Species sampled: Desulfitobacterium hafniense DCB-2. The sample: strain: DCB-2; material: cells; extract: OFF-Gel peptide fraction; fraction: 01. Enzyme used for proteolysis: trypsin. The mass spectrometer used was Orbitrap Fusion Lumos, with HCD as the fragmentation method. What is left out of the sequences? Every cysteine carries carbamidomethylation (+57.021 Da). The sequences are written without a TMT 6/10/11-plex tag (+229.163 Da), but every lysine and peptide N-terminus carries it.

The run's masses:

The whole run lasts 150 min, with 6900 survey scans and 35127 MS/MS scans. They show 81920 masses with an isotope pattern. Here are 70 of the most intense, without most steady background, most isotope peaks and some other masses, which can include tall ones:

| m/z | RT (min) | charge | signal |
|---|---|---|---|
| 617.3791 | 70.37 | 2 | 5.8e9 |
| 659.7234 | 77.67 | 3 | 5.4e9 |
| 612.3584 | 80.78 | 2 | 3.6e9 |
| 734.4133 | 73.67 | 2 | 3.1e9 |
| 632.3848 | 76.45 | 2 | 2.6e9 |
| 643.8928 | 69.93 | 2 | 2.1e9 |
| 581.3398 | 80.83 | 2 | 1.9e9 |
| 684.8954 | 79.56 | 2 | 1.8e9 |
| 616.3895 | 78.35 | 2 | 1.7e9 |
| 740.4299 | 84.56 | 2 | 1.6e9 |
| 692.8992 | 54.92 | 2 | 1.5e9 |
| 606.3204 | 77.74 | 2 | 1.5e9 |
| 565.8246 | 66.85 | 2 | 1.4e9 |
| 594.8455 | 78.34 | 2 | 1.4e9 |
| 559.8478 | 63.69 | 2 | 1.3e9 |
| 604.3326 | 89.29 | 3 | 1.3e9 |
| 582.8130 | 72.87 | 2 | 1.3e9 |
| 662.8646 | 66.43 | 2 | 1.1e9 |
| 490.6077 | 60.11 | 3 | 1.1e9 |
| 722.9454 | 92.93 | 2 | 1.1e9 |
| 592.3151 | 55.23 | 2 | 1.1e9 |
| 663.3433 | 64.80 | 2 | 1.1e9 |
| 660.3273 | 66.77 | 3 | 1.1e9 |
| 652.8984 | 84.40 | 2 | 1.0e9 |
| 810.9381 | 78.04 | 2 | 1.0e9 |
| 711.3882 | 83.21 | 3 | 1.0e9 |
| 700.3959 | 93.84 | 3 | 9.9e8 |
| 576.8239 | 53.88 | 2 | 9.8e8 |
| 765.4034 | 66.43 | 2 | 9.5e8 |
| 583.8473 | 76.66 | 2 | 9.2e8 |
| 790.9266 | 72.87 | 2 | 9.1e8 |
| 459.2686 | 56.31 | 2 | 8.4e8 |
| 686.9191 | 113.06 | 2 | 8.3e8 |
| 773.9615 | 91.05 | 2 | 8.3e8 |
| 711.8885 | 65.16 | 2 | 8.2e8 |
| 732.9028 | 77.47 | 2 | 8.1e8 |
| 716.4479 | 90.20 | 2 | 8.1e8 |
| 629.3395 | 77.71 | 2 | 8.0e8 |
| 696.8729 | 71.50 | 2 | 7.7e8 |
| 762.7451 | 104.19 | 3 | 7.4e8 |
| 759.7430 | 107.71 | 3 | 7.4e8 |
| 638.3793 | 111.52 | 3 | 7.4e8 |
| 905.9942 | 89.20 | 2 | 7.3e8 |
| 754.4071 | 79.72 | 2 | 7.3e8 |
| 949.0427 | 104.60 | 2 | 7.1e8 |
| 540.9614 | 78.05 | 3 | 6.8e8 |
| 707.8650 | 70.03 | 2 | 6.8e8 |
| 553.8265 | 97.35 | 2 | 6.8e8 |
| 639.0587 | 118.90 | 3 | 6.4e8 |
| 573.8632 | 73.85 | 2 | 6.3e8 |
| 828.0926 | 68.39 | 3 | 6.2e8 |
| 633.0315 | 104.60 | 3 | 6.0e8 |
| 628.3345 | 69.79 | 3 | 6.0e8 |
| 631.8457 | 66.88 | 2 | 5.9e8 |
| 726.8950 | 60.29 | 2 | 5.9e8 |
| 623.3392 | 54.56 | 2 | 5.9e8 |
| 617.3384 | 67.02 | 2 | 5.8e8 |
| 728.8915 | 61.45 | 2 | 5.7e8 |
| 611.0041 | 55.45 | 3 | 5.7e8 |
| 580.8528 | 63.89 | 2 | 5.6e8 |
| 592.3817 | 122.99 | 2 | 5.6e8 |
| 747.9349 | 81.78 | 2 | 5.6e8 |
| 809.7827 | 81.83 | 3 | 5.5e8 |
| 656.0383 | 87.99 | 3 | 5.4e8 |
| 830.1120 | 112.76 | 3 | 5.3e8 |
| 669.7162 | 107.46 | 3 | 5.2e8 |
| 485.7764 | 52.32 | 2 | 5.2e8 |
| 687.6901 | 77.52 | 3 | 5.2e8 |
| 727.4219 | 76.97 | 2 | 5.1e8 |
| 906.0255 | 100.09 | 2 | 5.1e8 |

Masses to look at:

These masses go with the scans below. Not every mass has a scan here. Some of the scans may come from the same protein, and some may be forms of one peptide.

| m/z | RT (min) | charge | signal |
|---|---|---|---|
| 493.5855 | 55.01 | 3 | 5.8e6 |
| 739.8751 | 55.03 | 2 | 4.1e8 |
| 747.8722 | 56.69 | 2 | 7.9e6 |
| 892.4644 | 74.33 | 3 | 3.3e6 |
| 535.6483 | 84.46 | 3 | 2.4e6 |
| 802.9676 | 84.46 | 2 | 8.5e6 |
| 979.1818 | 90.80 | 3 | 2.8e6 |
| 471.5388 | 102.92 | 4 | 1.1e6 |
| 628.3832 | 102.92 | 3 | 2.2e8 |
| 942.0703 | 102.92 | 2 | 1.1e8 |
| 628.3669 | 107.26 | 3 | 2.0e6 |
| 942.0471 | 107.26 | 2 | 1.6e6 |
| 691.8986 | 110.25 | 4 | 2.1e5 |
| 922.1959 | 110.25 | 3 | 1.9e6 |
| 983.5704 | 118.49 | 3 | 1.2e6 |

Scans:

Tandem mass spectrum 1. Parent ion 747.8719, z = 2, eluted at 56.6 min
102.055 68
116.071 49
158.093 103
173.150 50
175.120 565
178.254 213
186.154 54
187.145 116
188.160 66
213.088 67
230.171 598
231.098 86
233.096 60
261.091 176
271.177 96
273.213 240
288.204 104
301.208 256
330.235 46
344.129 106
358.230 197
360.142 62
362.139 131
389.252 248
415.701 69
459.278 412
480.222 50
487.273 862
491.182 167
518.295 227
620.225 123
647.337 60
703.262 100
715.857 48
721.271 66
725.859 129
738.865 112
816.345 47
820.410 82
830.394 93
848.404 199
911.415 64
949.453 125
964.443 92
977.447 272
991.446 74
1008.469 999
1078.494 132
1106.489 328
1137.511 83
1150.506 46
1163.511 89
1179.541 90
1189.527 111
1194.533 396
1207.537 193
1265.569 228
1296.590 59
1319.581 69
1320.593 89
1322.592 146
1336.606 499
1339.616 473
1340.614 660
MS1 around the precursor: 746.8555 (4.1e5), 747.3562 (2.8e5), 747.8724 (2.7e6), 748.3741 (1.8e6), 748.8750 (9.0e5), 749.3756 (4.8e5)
Candidate: AGEPM(+31.99)TEETIR
Estimated confidence: 0.80
Not ruled out: something else (0.20)
Protein: PRC-barrel domain-containing protein (Dhaf_3061, B8G023), if the peptide is right
Peak assignments:
102.06	Imm-E
158.09	y1-NH3
175.12	y1
213.09	int(TE-H2O)
230.17	cleaved tag
231.10	int(TE)
233.10	int(PM(+31.99)-CO)
261.09	int(PM(+31.99))
271.18	y2-NH3
273.21	a1
288.20	y2
301.21	b1
330.24	a2
344.13	int(PM(+31.99)T-H2O)
358.23	b2
360.14	int(TEE)
362.14	int(PM(+31.99)T)
389.25	y3
459.28	a3
487.27	b3
491.18	int(EPM(+31.99)T)
518.30	y4
620.23	int(PM(+31.99)TEE)
647.34	y5
721.27	int(PM(+31.99)TEET)
738.87	p-H2O++
820.41	a6
830.39	b6-H2O
848.40	b6
911.42	y7
949.45	a7
977.45	b7
991.45	y8-NH3
1008.47	y8
1078.49	a8
1106.49	b8
1137.51	y9
1179.54	a9
1189.53	b9-H2O
1194.53	y10
1207.54	b9

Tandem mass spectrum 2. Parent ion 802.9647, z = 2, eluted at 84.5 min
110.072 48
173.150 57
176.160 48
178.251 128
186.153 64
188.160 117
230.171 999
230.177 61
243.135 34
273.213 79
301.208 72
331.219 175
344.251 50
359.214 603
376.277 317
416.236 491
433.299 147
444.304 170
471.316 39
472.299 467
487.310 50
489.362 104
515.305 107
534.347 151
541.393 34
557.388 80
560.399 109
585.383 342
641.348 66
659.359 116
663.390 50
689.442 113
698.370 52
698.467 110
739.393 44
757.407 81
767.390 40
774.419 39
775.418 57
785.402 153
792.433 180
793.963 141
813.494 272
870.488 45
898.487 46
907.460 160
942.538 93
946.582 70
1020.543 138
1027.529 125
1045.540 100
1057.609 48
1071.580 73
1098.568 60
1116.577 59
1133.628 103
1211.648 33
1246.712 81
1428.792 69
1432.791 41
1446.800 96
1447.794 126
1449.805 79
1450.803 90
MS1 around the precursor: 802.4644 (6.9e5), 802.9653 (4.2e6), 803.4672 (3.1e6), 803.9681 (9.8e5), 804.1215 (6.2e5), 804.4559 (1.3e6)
Candidate: EILIDEETGK
Estimated confidence: 0.99
Protein: PRC-barrel domain-containing protein (Dhaf_3061, B8G023)
Peak assignments:
230.17	cleaved tag
331.22	a1
359.21	b1
376.28	y1
433.30	y2
444.30	a2
472.30	b2
534.35	y3
557.39	a3
585.38	b3
663.39	y4
698.47	b4
774.42	y5-H2O
792.43	y5
793.96	p-H2O++
813.49	b5
907.46	y6
942.54	b6
1020.54	y7
1071.58	b7
1133.63	y8
1211.65	b9-H2O
1246.71	y9

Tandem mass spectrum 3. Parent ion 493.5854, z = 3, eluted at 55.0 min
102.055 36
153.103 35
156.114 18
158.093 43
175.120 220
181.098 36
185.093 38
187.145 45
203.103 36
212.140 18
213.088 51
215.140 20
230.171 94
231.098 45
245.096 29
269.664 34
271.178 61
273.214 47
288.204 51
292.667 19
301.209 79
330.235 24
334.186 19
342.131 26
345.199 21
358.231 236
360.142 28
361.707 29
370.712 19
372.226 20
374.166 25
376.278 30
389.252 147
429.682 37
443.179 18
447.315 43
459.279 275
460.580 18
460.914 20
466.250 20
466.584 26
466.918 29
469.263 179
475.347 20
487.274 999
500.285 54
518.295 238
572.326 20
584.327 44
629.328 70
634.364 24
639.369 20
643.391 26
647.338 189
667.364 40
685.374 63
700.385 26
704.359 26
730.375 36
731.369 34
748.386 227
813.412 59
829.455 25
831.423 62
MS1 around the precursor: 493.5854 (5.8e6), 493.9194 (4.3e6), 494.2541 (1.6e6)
Candidate: AGEPM(+15.99)TEETIR
Estimated confidence: 0.99
Protein: PRC-barrel domain-containing protein (Dhaf_3061, B8G023)
Peak assignments:
102.06	Imm-E
158.09	y1-NH3
175.12	y1
187.15	int(TI-CO)
203.10	int(TE-CO)
213.09	int(TE-H2O)
215.14	int(TI)
230.17	cleaved tag
231.10	int(TE)
245.10	int(PM(+15.99))
271.18	y2-NH3
273.21	a1
288.20	y2
301.21	b1
330.24	a2
342.13	int(TEE-H2O)
358.23	b2
360.14	int(TEE)
372.23	y3-NH3
389.25	y3
459.28	a3
469.26	b3-H2O
487.27	b3
500.29	y4-H2O
518.30	y4
584.33	b4
629.33	y5-H2O
647.34	y5
667.36	b5-CH4SO
730.38	y6-H2O
731.37	b5
748.39	y6
831.42	y7-CH4SO

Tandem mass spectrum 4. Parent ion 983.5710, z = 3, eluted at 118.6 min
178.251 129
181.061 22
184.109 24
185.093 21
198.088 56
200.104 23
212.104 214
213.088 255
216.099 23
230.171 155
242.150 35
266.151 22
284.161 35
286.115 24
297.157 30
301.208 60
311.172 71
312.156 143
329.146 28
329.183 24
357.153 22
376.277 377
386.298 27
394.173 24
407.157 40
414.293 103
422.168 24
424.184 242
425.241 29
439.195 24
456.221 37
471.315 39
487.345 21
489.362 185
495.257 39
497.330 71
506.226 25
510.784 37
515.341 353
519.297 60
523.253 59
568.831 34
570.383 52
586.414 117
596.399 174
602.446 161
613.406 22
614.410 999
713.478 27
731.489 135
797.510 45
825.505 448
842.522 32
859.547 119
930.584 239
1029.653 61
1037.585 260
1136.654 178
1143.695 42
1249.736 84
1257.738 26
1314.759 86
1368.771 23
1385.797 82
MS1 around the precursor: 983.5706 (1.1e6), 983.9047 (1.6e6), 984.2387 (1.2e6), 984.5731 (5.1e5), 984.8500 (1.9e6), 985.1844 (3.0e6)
Candidate: ALTVPNPDVIQSVAGNNVAQELIK
Estimated confidence: 0.99
Protein: PRC-barrel domain-containing protein (Dhaf_3061, B8G023)
Peak assignments:
184.11	int(PN-CO)
185.09	int(PD-CO)
198.09	int(QS-H2O)
200.10	int(AQ)
212.10	int(PN)
213.09	int(PD)
216.10	int(QS)
230.17	cleaved tag
242.15	int(IQ)
286.12	int(GNN)
301.21	b1
311.17	int(VPN)
312.16	int(PDV)
329.15	int(AQE)
329.18	int(IQS)
357.15	int(AGNN)
376.28	y1
386.30	a2
414.29	b2
424.18	int(PNPD)
425.24	int(PDVI)
487.35	a3
489.36	y2
497.33	b3-H2O
515.34	b3
523.25	int(PNPDV)
586.41	a4
596.40	b4-H2O
602.45	y3
614.41	b4
713.48	y4-H2O
731.49	y4
797.51	a6
825.51	b6
842.52	y5-NH3
859.55	y5
930.58	y6
1029.65	y7
1037.59	b8
1136.65	b9
1143.70	y8
1249.74	b10
1257.74	y9
1314.76	y10
1368.77	y11-NH3
1385.80	y11

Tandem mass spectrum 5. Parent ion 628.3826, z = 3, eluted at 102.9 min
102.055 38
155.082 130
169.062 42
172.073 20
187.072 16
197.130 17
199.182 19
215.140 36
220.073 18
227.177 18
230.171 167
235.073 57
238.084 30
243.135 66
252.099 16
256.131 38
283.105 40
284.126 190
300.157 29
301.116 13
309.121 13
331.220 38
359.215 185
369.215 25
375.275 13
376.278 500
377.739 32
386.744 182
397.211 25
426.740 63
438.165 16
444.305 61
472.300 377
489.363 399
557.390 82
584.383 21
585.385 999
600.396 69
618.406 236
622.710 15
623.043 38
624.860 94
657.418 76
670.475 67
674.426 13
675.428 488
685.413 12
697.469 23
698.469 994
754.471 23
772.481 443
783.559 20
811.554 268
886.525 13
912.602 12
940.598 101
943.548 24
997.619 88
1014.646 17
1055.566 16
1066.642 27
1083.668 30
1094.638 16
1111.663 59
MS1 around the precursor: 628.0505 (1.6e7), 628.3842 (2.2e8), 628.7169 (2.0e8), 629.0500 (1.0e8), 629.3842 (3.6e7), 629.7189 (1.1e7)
Candidate: ELLIIEGNPGEIK
Estimated confidence: 0.99
Protein: PRC-barrel domain-containing protein (Dhaf_3061, B8G023)
Peak assignments:
102.06	Imm-E
155.08	int(PG)
169.06	int(EG-H2O)
172.07	int(GN)
187.07	int(EG)
199.18	int(LL-CO)
215.14	int(IE-CO)
227.18	int(LL)
230.17	cleaved tag
243.14	int(IE)
283.11	int(EGN-H2O)
284.13	int(PGE)
300.16	int(IEG)
301.12	int(EGN)
331.22	a1
359.22	b1
376.28	y1
377.74	y5-H2O++
386.74	y5++
397.21	int(PGEI)
444.31	a2
472.30	b2
489.36	y2
557.39	a3
585.39	b3
600.40	y3-H2O
618.41	y3
622.71	p-NH3+++
657.42	y4-H2O
670.48	a4
675.43	y4
698.47	b4
754.47	y5-H2O
772.48	y5
783.56	a5
811.55	b5
886.53	y6
912.60	a6
940.60	b6
943.55	y7
997.62	b7
1055.57	y8-NH3
1083.67	a8
1094.64	b8-NH3
1111.66	b8

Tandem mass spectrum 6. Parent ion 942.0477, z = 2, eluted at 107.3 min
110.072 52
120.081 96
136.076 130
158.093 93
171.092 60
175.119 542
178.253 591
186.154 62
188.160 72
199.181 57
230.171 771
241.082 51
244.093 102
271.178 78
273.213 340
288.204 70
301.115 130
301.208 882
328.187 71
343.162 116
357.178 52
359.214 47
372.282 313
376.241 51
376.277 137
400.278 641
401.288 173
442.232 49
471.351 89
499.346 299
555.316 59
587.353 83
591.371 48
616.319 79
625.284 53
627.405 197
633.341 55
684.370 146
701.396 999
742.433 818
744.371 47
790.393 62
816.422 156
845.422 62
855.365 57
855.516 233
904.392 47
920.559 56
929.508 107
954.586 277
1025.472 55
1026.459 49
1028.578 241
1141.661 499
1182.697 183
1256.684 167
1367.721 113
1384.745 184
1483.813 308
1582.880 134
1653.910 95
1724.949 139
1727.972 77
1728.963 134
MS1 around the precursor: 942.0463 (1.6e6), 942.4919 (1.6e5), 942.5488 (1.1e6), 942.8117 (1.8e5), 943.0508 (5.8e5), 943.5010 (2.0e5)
Candidate: AVVQDIVLDNGELLR
Estimated confidence: 0.99
Protein: PRC-barrel domain-containing protein (Dhaf_3061, B8G023)
Peak assignments:
158.09	y1-NH3
175.12	y1
230.17	cleaved tag
244.09	int(QD)
271.18	y2-NH3
273.21	a1
288.20	y2
301.12	int(NGE)
301.21	b1
328.19	int(DIV)
343.16	int(VQD)
357.18	int(QDI)
372.28	a2
400.28	b2
401.29	y3
442.23	int(VVQD)
471.35	a3
499.35	b3
587.35	y5
627.41	b4
684.37	y6-NH3
701.40	y6
742.43	b5
816.42	y7
855.52	b6
929.51	y8
954.59	b7
1028.58	y9
1141.66	y10
1182.70	b9
1256.68	y11
1367.72	y12-NH3
1384.75	y12
1483.81	y13
1582.88	y14

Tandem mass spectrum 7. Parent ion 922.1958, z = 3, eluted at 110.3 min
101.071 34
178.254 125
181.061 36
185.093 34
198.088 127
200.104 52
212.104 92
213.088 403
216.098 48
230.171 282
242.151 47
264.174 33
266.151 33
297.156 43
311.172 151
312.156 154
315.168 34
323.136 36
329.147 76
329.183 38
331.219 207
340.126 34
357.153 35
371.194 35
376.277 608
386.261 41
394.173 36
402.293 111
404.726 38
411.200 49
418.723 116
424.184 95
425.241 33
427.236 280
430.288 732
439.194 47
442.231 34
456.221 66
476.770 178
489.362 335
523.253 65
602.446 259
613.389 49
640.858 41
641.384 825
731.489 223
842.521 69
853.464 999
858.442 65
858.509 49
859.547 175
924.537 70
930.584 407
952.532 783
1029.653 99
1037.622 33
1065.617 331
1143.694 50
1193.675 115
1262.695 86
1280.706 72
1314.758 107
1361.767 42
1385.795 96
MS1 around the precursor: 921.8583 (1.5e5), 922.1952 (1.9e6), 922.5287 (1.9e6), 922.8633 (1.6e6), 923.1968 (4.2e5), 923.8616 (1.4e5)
Relative to scan 4, this peptide measures about 184.13 Da lighter. Recurring here: scan 4's y3, y4, y5, y6, y7, y8, y10 and y11. Shifted by that mass: scan 4's b3 to 331.22 (b1 here), b4 to 430.29 (b2 here), b6 to 641.38 (b4 here), b8 to 853.46 (b6 here), b9 to 952.53 (b7 here).
Candidate: TVPNPDVIQSVAGNNVAQELIK
Estimated confidence: 0.99
Protein: PRC-barrel domain-containing protein (Dhaf_3061, B8G023)
Peak assignments:
101.07	Imm-Q
185.09	int(PD-CO)
198.09	int(QS-H2O)
200.10	int(AQ)
212.10	int(PN)
213.09	int(PD)
216.10	int(QS)
230.17	cleaved tag
242.15	int(IQ)
297.16	int(QSV-H2O)
311.17	int(VPN)
312.16	int(PDV)
315.17	int(QSV)
329.15	int(AQE)
329.18	int(IQS)
331.22	b1
357.15	int(AGNN)
371.19	int(QEL)
376.28	y1
402.29	a2
424.18	int(PNPD)
425.24	int(PDVI)
430.29	b2
442.23	int(AQEL)
489.36	y2
523.25	int(PNPDV)
602.45	y3
613.39	a4
641.38	b4
731.49	y4
842.52	y5-NH3
853.46	b6
859.55	y5
924.54	a7
930.58	y6
952.53	b7
1029.65	y7
1037.62	a8
1065.62	b8
1143.69	y8
1193.68	b9
1262.70	b10-H2O
1280.71	b10
1314.76	y10
1361.77	b11-H2O
1385.80	y11

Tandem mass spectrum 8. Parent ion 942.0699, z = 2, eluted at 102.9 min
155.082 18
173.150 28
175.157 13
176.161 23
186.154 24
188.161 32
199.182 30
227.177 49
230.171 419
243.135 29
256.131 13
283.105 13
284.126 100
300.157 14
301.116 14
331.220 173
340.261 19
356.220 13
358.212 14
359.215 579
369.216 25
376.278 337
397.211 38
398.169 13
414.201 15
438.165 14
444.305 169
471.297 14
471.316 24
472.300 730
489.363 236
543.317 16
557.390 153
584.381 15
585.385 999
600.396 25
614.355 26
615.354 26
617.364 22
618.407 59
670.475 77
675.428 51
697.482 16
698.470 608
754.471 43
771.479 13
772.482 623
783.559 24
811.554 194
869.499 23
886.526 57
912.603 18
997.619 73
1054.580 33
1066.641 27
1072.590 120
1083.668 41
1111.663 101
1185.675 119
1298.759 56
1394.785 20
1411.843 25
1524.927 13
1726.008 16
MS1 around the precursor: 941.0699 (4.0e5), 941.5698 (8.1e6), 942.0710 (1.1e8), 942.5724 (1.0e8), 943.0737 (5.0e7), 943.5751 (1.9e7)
The same neutral mass as scan 5, at another charge and at about the same time. Recurring here: scan 5's b7, b8, y1, y2, y3, y4, y5 and y6.
Candidate: ELLIIEGNPGEIK
Estimated confidence: 0.99
Protein: PRC-barrel domain-containing protein (Dhaf_3061, B8G023)
Peak assignments:
155.08	int(PG)
199.18	int(LL-CO)
227.18	int(LL)
230.17	cleaved tag
243.14	int(IE)
283.11	int(EGN-H2O)
284.13	int(PGE)
300.16	int(IEG)
301.12	int(EGN)
331.22	a1
340.26	int(LLI)
356.22	int(IIE)
359.22	b1
376.28	y1
397.21	int(PGEI)
398.17	int(EGNP)
414.20	int(IEGN)
444.31	a2
472.30	b2
489.36	y2
557.39	a3
585.39	b3
600.40	y3-H2O
618.41	y3
670.48	a4
675.43	y4
698.47	b4
754.47	y5-H2O
772.48	y5
783.56	a5
811.55	b5
869.50	y6-NH3
886.53	y6
997.62	b7
1054.58	y8-H2O
1072.59	y8
1083.67	a8
1111.66	b8
1185.68	y9
1298.76	y10
1394.79	b11
1411.84	y11
1524.93	y12

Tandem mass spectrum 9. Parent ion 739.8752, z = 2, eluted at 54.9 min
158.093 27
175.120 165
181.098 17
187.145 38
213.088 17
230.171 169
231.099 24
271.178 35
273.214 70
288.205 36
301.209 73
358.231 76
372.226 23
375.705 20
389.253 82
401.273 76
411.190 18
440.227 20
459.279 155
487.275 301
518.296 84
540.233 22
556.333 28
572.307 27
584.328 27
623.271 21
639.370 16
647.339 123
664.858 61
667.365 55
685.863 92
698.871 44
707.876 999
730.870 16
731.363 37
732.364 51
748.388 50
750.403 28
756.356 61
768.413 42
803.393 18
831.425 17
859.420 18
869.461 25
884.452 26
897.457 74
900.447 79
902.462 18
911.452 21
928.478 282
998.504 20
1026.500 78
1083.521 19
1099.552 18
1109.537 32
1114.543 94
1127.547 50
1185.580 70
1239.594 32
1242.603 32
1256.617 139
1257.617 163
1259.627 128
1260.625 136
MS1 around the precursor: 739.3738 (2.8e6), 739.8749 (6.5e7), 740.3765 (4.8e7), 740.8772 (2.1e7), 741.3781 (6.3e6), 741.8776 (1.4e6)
Same neutral mass as scan 3, at another charge and at about the same time. Recurring here: that scan's b4, b5, y1, y2, y3, y4, y5 and y6.
Candidate: AGEPM(+15.99)TEETIR
Estimated confidence: 0.99
Protein: PRC-barrel domain-containing protein (Dhaf_3061, B8G023)
Peak assignments:
158.09	y1-NH3
175.12	y1
230.17	cleaved tag
271.18	y2-NH3
273.21	a1
288.21	y2
301.21	b1
358.23	b2
372.23	y3-NH3
389.25	y3
459.28	a3
487.28	b3
518.30	y4
556.33	a4
584.33	b4
647.34	y5
667.37	b5-CH4SO
707.88	p-CH4SO++
730.87	p-H2O++
731.36	b5
748.39	y6
768.41	b6-CH4SO
831.43	y7-CH4SO
897.46	b7-CH4SO
928.48	y8-CH4SO
1026.50	b8-CH4SO
1114.54	y10-CH4SO
1127.55	b9-CH4SO

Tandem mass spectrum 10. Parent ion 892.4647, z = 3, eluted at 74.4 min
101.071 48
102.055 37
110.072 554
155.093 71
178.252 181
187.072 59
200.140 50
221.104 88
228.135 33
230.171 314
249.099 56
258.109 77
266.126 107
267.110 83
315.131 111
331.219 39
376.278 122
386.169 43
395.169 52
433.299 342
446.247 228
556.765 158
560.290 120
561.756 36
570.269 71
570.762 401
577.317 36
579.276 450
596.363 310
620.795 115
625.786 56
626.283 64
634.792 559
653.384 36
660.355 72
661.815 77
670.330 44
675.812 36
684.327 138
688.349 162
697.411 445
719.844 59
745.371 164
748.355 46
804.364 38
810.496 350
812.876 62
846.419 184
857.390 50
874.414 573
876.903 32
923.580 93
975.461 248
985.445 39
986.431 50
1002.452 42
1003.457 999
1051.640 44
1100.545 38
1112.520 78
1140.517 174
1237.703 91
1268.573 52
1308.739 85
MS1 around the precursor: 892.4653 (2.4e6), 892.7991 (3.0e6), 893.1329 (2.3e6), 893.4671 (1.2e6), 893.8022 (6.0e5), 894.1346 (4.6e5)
Candidate: TDNQGEEHQVAGEQIITYGK
Estimated confidence: 0.99
Protein: PRC-barrel domain-containing protein (Dhaf_3061, B8G023)
Peak assignments:
101.07	Imm-Q
102.06	Imm-E
110.07	Imm-H
187.07	int(GE)
200.14	int(QV-CO)
228.14	int(QV)
230.17	cleaved tag
249.10	int(EH-H2O)
258.11	int(EQ)
266.13	int(HQ)
267.11	int(EH)
315.13	int(QGE)
331.22	b1
376.28	y1
386.17	int(AGEQ)
395.17	int(EHQ)
433.30	y2
446.25	b2
560.29	b3
561.76	b8-H2O++
570.76	b8++
596.36	y3
625.79	b9-H2O++
626.28	b9-NH3++
634.79	b9++
660.36	a4
675.81	b10-NH3++
684.33	b10++
688.35	b4
697.41	y4
719.84	b11++
745.37	b5
748.36	b12++
804.36	b13-NH3++
810.50	y5
812.88	b13++
846.42	a6
857.39	b6-NH3
874.41	b6
876.90	b14++
923.58	y6
975.46	a7
985.45	b7-H2O
986.43	b7-NH3
1003.46	b7
1051.64	y7
1112.52	a8
1140.52	b8
1237.70	y9
1268.57	b9
1308.74	y10

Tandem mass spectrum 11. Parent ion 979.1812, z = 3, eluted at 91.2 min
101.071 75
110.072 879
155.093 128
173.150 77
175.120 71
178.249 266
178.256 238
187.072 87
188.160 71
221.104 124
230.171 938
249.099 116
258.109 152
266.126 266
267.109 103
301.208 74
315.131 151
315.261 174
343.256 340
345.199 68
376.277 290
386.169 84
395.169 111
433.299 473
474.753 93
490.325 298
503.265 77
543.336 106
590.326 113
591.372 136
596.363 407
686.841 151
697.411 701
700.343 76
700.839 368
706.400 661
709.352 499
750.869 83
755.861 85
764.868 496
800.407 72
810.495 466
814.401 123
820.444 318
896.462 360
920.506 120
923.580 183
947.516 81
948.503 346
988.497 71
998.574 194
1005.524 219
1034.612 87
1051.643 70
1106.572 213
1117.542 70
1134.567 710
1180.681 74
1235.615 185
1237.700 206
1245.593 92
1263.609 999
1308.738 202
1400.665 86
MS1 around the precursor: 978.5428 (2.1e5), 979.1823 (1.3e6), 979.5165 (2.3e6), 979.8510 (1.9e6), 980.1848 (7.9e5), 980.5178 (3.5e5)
Relative to scan 10, this peptide measures about 260.15 Da heavier. The peaks in common include that scan's y2, y3, y4, y5, y6, y7, y9 and y10. Moved by the same mass: that scan's b1 to 591.37 (b3 here), b2 to 706.40 (b4 here), b3 to 820.44 (b5 here), b4 to 948.50 (b6 here), b5 to 1005.52 (b7 here).
Candidate: LFTDNQGEEHQVAGEQIITYGK
Estimated confidence: 0.99
Protein: PRC-barrel domain-containing protein (Dhaf_3061, B8G023)
Peak assignments:
101.07	Imm-Q
110.07	Imm-H
187.07	int(GE)
230.17	cleaved tag
249.10	int(EH-H2O)
258.11	int(EQ)
266.13	int(HQ)
267.11	int(EH)
315.13	int(QGE)
315.26	a1
343.26	b1
376.28	y1
386.17	int(AGEQ)
395.17	int(EHQ)
433.30	y2
490.33	b2
591.37	b3
596.36	y3
697.41	y4
700.84	b10++
706.40	b4
755.86	b11-H2O++
764.87	b11++
810.50	y5
814.40	b12++
820.44	b5
920.51	a6
923.58	y6
948.50	b6
988.50	b7-NH3
1005.52	b7
1034.61	y7-NH3
1051.64	y7
1106.57	y18-H2O++
1117.54	b8-NH3
1134.57	b8
1180.68	y8
1235.62	a9
1237.70	y9
1245.59	b9-H2O
1263.61	b9
1308.74	y10
1400.67	b10

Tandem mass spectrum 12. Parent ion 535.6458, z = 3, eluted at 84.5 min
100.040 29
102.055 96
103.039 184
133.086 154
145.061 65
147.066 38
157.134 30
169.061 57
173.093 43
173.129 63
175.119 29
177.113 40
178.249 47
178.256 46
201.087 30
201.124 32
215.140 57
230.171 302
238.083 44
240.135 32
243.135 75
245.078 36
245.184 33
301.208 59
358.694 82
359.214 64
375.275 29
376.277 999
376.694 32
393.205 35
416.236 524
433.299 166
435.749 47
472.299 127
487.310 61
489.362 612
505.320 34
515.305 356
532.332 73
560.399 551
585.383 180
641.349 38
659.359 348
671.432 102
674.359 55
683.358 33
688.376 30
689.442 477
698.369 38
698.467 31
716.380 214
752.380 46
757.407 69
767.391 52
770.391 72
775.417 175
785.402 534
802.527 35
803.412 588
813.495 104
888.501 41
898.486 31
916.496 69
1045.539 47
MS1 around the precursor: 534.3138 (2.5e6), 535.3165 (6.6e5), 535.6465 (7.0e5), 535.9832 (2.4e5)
Same neutral mass as scan 2, in a different charge state and at about the same time. Shared peaks include scan 2's b1, b2, b3, b4, b5, y1 and y2.
Candidate: EILIDEETGK
Estimated confidence: 0.99
Protein: PRC-barrel domain-containing protein (Dhaf_3061, B8G023)
Peak assignments:
102.06	Imm-E
230.17	cleaved tag
359.21	b1
376.28	y1
433.30	y2
472.30	b2
585.38	b3
698.47	b4
813.50	b5

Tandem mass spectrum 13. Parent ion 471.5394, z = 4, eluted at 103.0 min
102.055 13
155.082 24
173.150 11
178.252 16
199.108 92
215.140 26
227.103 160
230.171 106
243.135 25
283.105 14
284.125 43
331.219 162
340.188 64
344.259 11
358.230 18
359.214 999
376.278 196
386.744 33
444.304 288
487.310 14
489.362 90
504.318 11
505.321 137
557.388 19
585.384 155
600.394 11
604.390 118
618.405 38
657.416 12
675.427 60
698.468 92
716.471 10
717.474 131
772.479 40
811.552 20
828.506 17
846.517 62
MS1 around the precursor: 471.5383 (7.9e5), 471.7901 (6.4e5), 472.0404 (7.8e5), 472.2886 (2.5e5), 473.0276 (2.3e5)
Same neutral mass as scan 5, at another charge and at about the same time. The peaks in common include that scan's b4, b5, y1, y2, y3, y4, y5 and y5++.
Candidate: ELLIIEGNPGEIK
Estimated confidence: 0.99
Protein: PRC-barrel domain-containing protein (Dhaf_3061, B8G023)
Peak assignments:
102.06	Imm-E
155.08	int(PG)
215.14	int(IE-CO)
230.17	cleaved tag
243.14	int(IE)
284.13	int(PGE)
331.22	a1
359.21	b1
376.28	y1
386.74	y5++
444.30	a2
489.36	y2
557.39	a3
585.38	b3
600.39	y3-H2O
618.41	y3
657.42	y4-H2O
675.43	y4
698.47	b4
772.48	y5
811.55	b5

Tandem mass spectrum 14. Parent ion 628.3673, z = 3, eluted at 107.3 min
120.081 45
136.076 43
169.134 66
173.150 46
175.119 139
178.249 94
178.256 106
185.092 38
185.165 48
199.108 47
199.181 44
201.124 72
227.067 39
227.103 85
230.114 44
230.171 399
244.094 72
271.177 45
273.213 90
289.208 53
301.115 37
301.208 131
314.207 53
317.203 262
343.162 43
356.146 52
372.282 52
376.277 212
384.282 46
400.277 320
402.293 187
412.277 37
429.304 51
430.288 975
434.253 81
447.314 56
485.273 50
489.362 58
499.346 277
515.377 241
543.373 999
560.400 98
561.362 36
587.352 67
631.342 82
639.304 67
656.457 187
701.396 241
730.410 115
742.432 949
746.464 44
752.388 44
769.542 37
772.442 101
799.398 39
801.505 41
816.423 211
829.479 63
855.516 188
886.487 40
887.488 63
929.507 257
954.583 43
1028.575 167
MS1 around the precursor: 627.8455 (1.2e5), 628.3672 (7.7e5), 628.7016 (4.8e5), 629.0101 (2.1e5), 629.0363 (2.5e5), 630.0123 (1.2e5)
The same neutral mass as scan 6, at another charge and at about the same time. The peaks in common include that scan's b6, b7, y1, y5, y6, y7, y8 and y9.
Candidate: AVVQDIVLDNGELLR
Estimated confidence: 0.99
Protein: PRC-barrel domain-containing protein (Dhaf_3061, B8G023)
Peak assignments:
175.12	y1
230.17	cleaved tag
271.18	y2-NH3
273.21	a1
301.12	int(NGE)
301.21	b1
343.16	int(VQD)
372.28	a2
400.28	b2
499.35	b3
587.35	y5
701.40	y6
742.43	b5
799.40	y7-NH3
816.42	y7
855.52	b6
929.51	y8
954.58	b7
1028.58	y9

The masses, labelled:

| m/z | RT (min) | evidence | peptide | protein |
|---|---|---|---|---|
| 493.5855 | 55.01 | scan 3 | AGEPM(+15.99)TEETIR | PRC-barrel domain-containing protein (B8G023) |
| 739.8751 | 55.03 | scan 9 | AGEPM(+15.99)TEETIR | PRC-barrel domain-containing protein (B8G023) |
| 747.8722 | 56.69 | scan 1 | AGEPM(+31.99)TEETIR (uncertain) | PRC-barrel domain-containing protein (B8G023), if the peptide is right |
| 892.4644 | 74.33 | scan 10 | TDNQGEEHQVAGEQIITYGK | PRC-barrel domain-containing protein (B8G023) |
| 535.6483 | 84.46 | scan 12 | EILIDEETGK | PRC-barrel domain-containing protein (B8G023) |
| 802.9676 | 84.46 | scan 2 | EILIDEETGK | PRC-barrel domain-containing protein (B8G023) |
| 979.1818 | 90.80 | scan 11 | LFTDNQGEEHQVAGEQIITYGK | PRC-barrel domain-containing protein (B8G023) |
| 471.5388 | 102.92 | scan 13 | ELLIIEGNPGEIK | PRC-barrel domain-containing protein (B8G023) |
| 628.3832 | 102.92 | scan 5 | ELLIIEGNPGEIK | PRC-barrel domain-containing protein (B8G023) |
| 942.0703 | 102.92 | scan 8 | ELLIIEGNPGEIK | PRC-barrel domain-containing protein (B8G023) |
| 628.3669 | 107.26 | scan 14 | AVVQDIVLDNGELLR | PRC-barrel domain-containing protein (B8G023) |
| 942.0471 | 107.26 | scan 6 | AVVQDIVLDNGELLR | PRC-barrel domain-containing protein (B8G023) |
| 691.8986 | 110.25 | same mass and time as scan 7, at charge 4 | TVPNPDVIQSVAGNNVAQELIK | PRC-barrel domain-containing protein (B8G023) |
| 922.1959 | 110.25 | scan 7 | TVPNPDVIQSVAGNNVAQELIK | PRC-barrel domain-containing protein (B8G023) |
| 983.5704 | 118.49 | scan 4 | ALTVPNPDVIQSVAGNNVAQELIK | PRC-barrel domain-containing protein (B8G023) |

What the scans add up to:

- Scans 2, 3, 4, 5, 6, 7, 8, 9, 10, 11, 12, 13 and 14: 8 peptides of PRC-barrel domain-containing protein (Dhaf_3061, B8G023). These scans cover residues 65-88, 111-120, 125-159 and 225-250 of its 268 residues. Scan 1 may belong here too.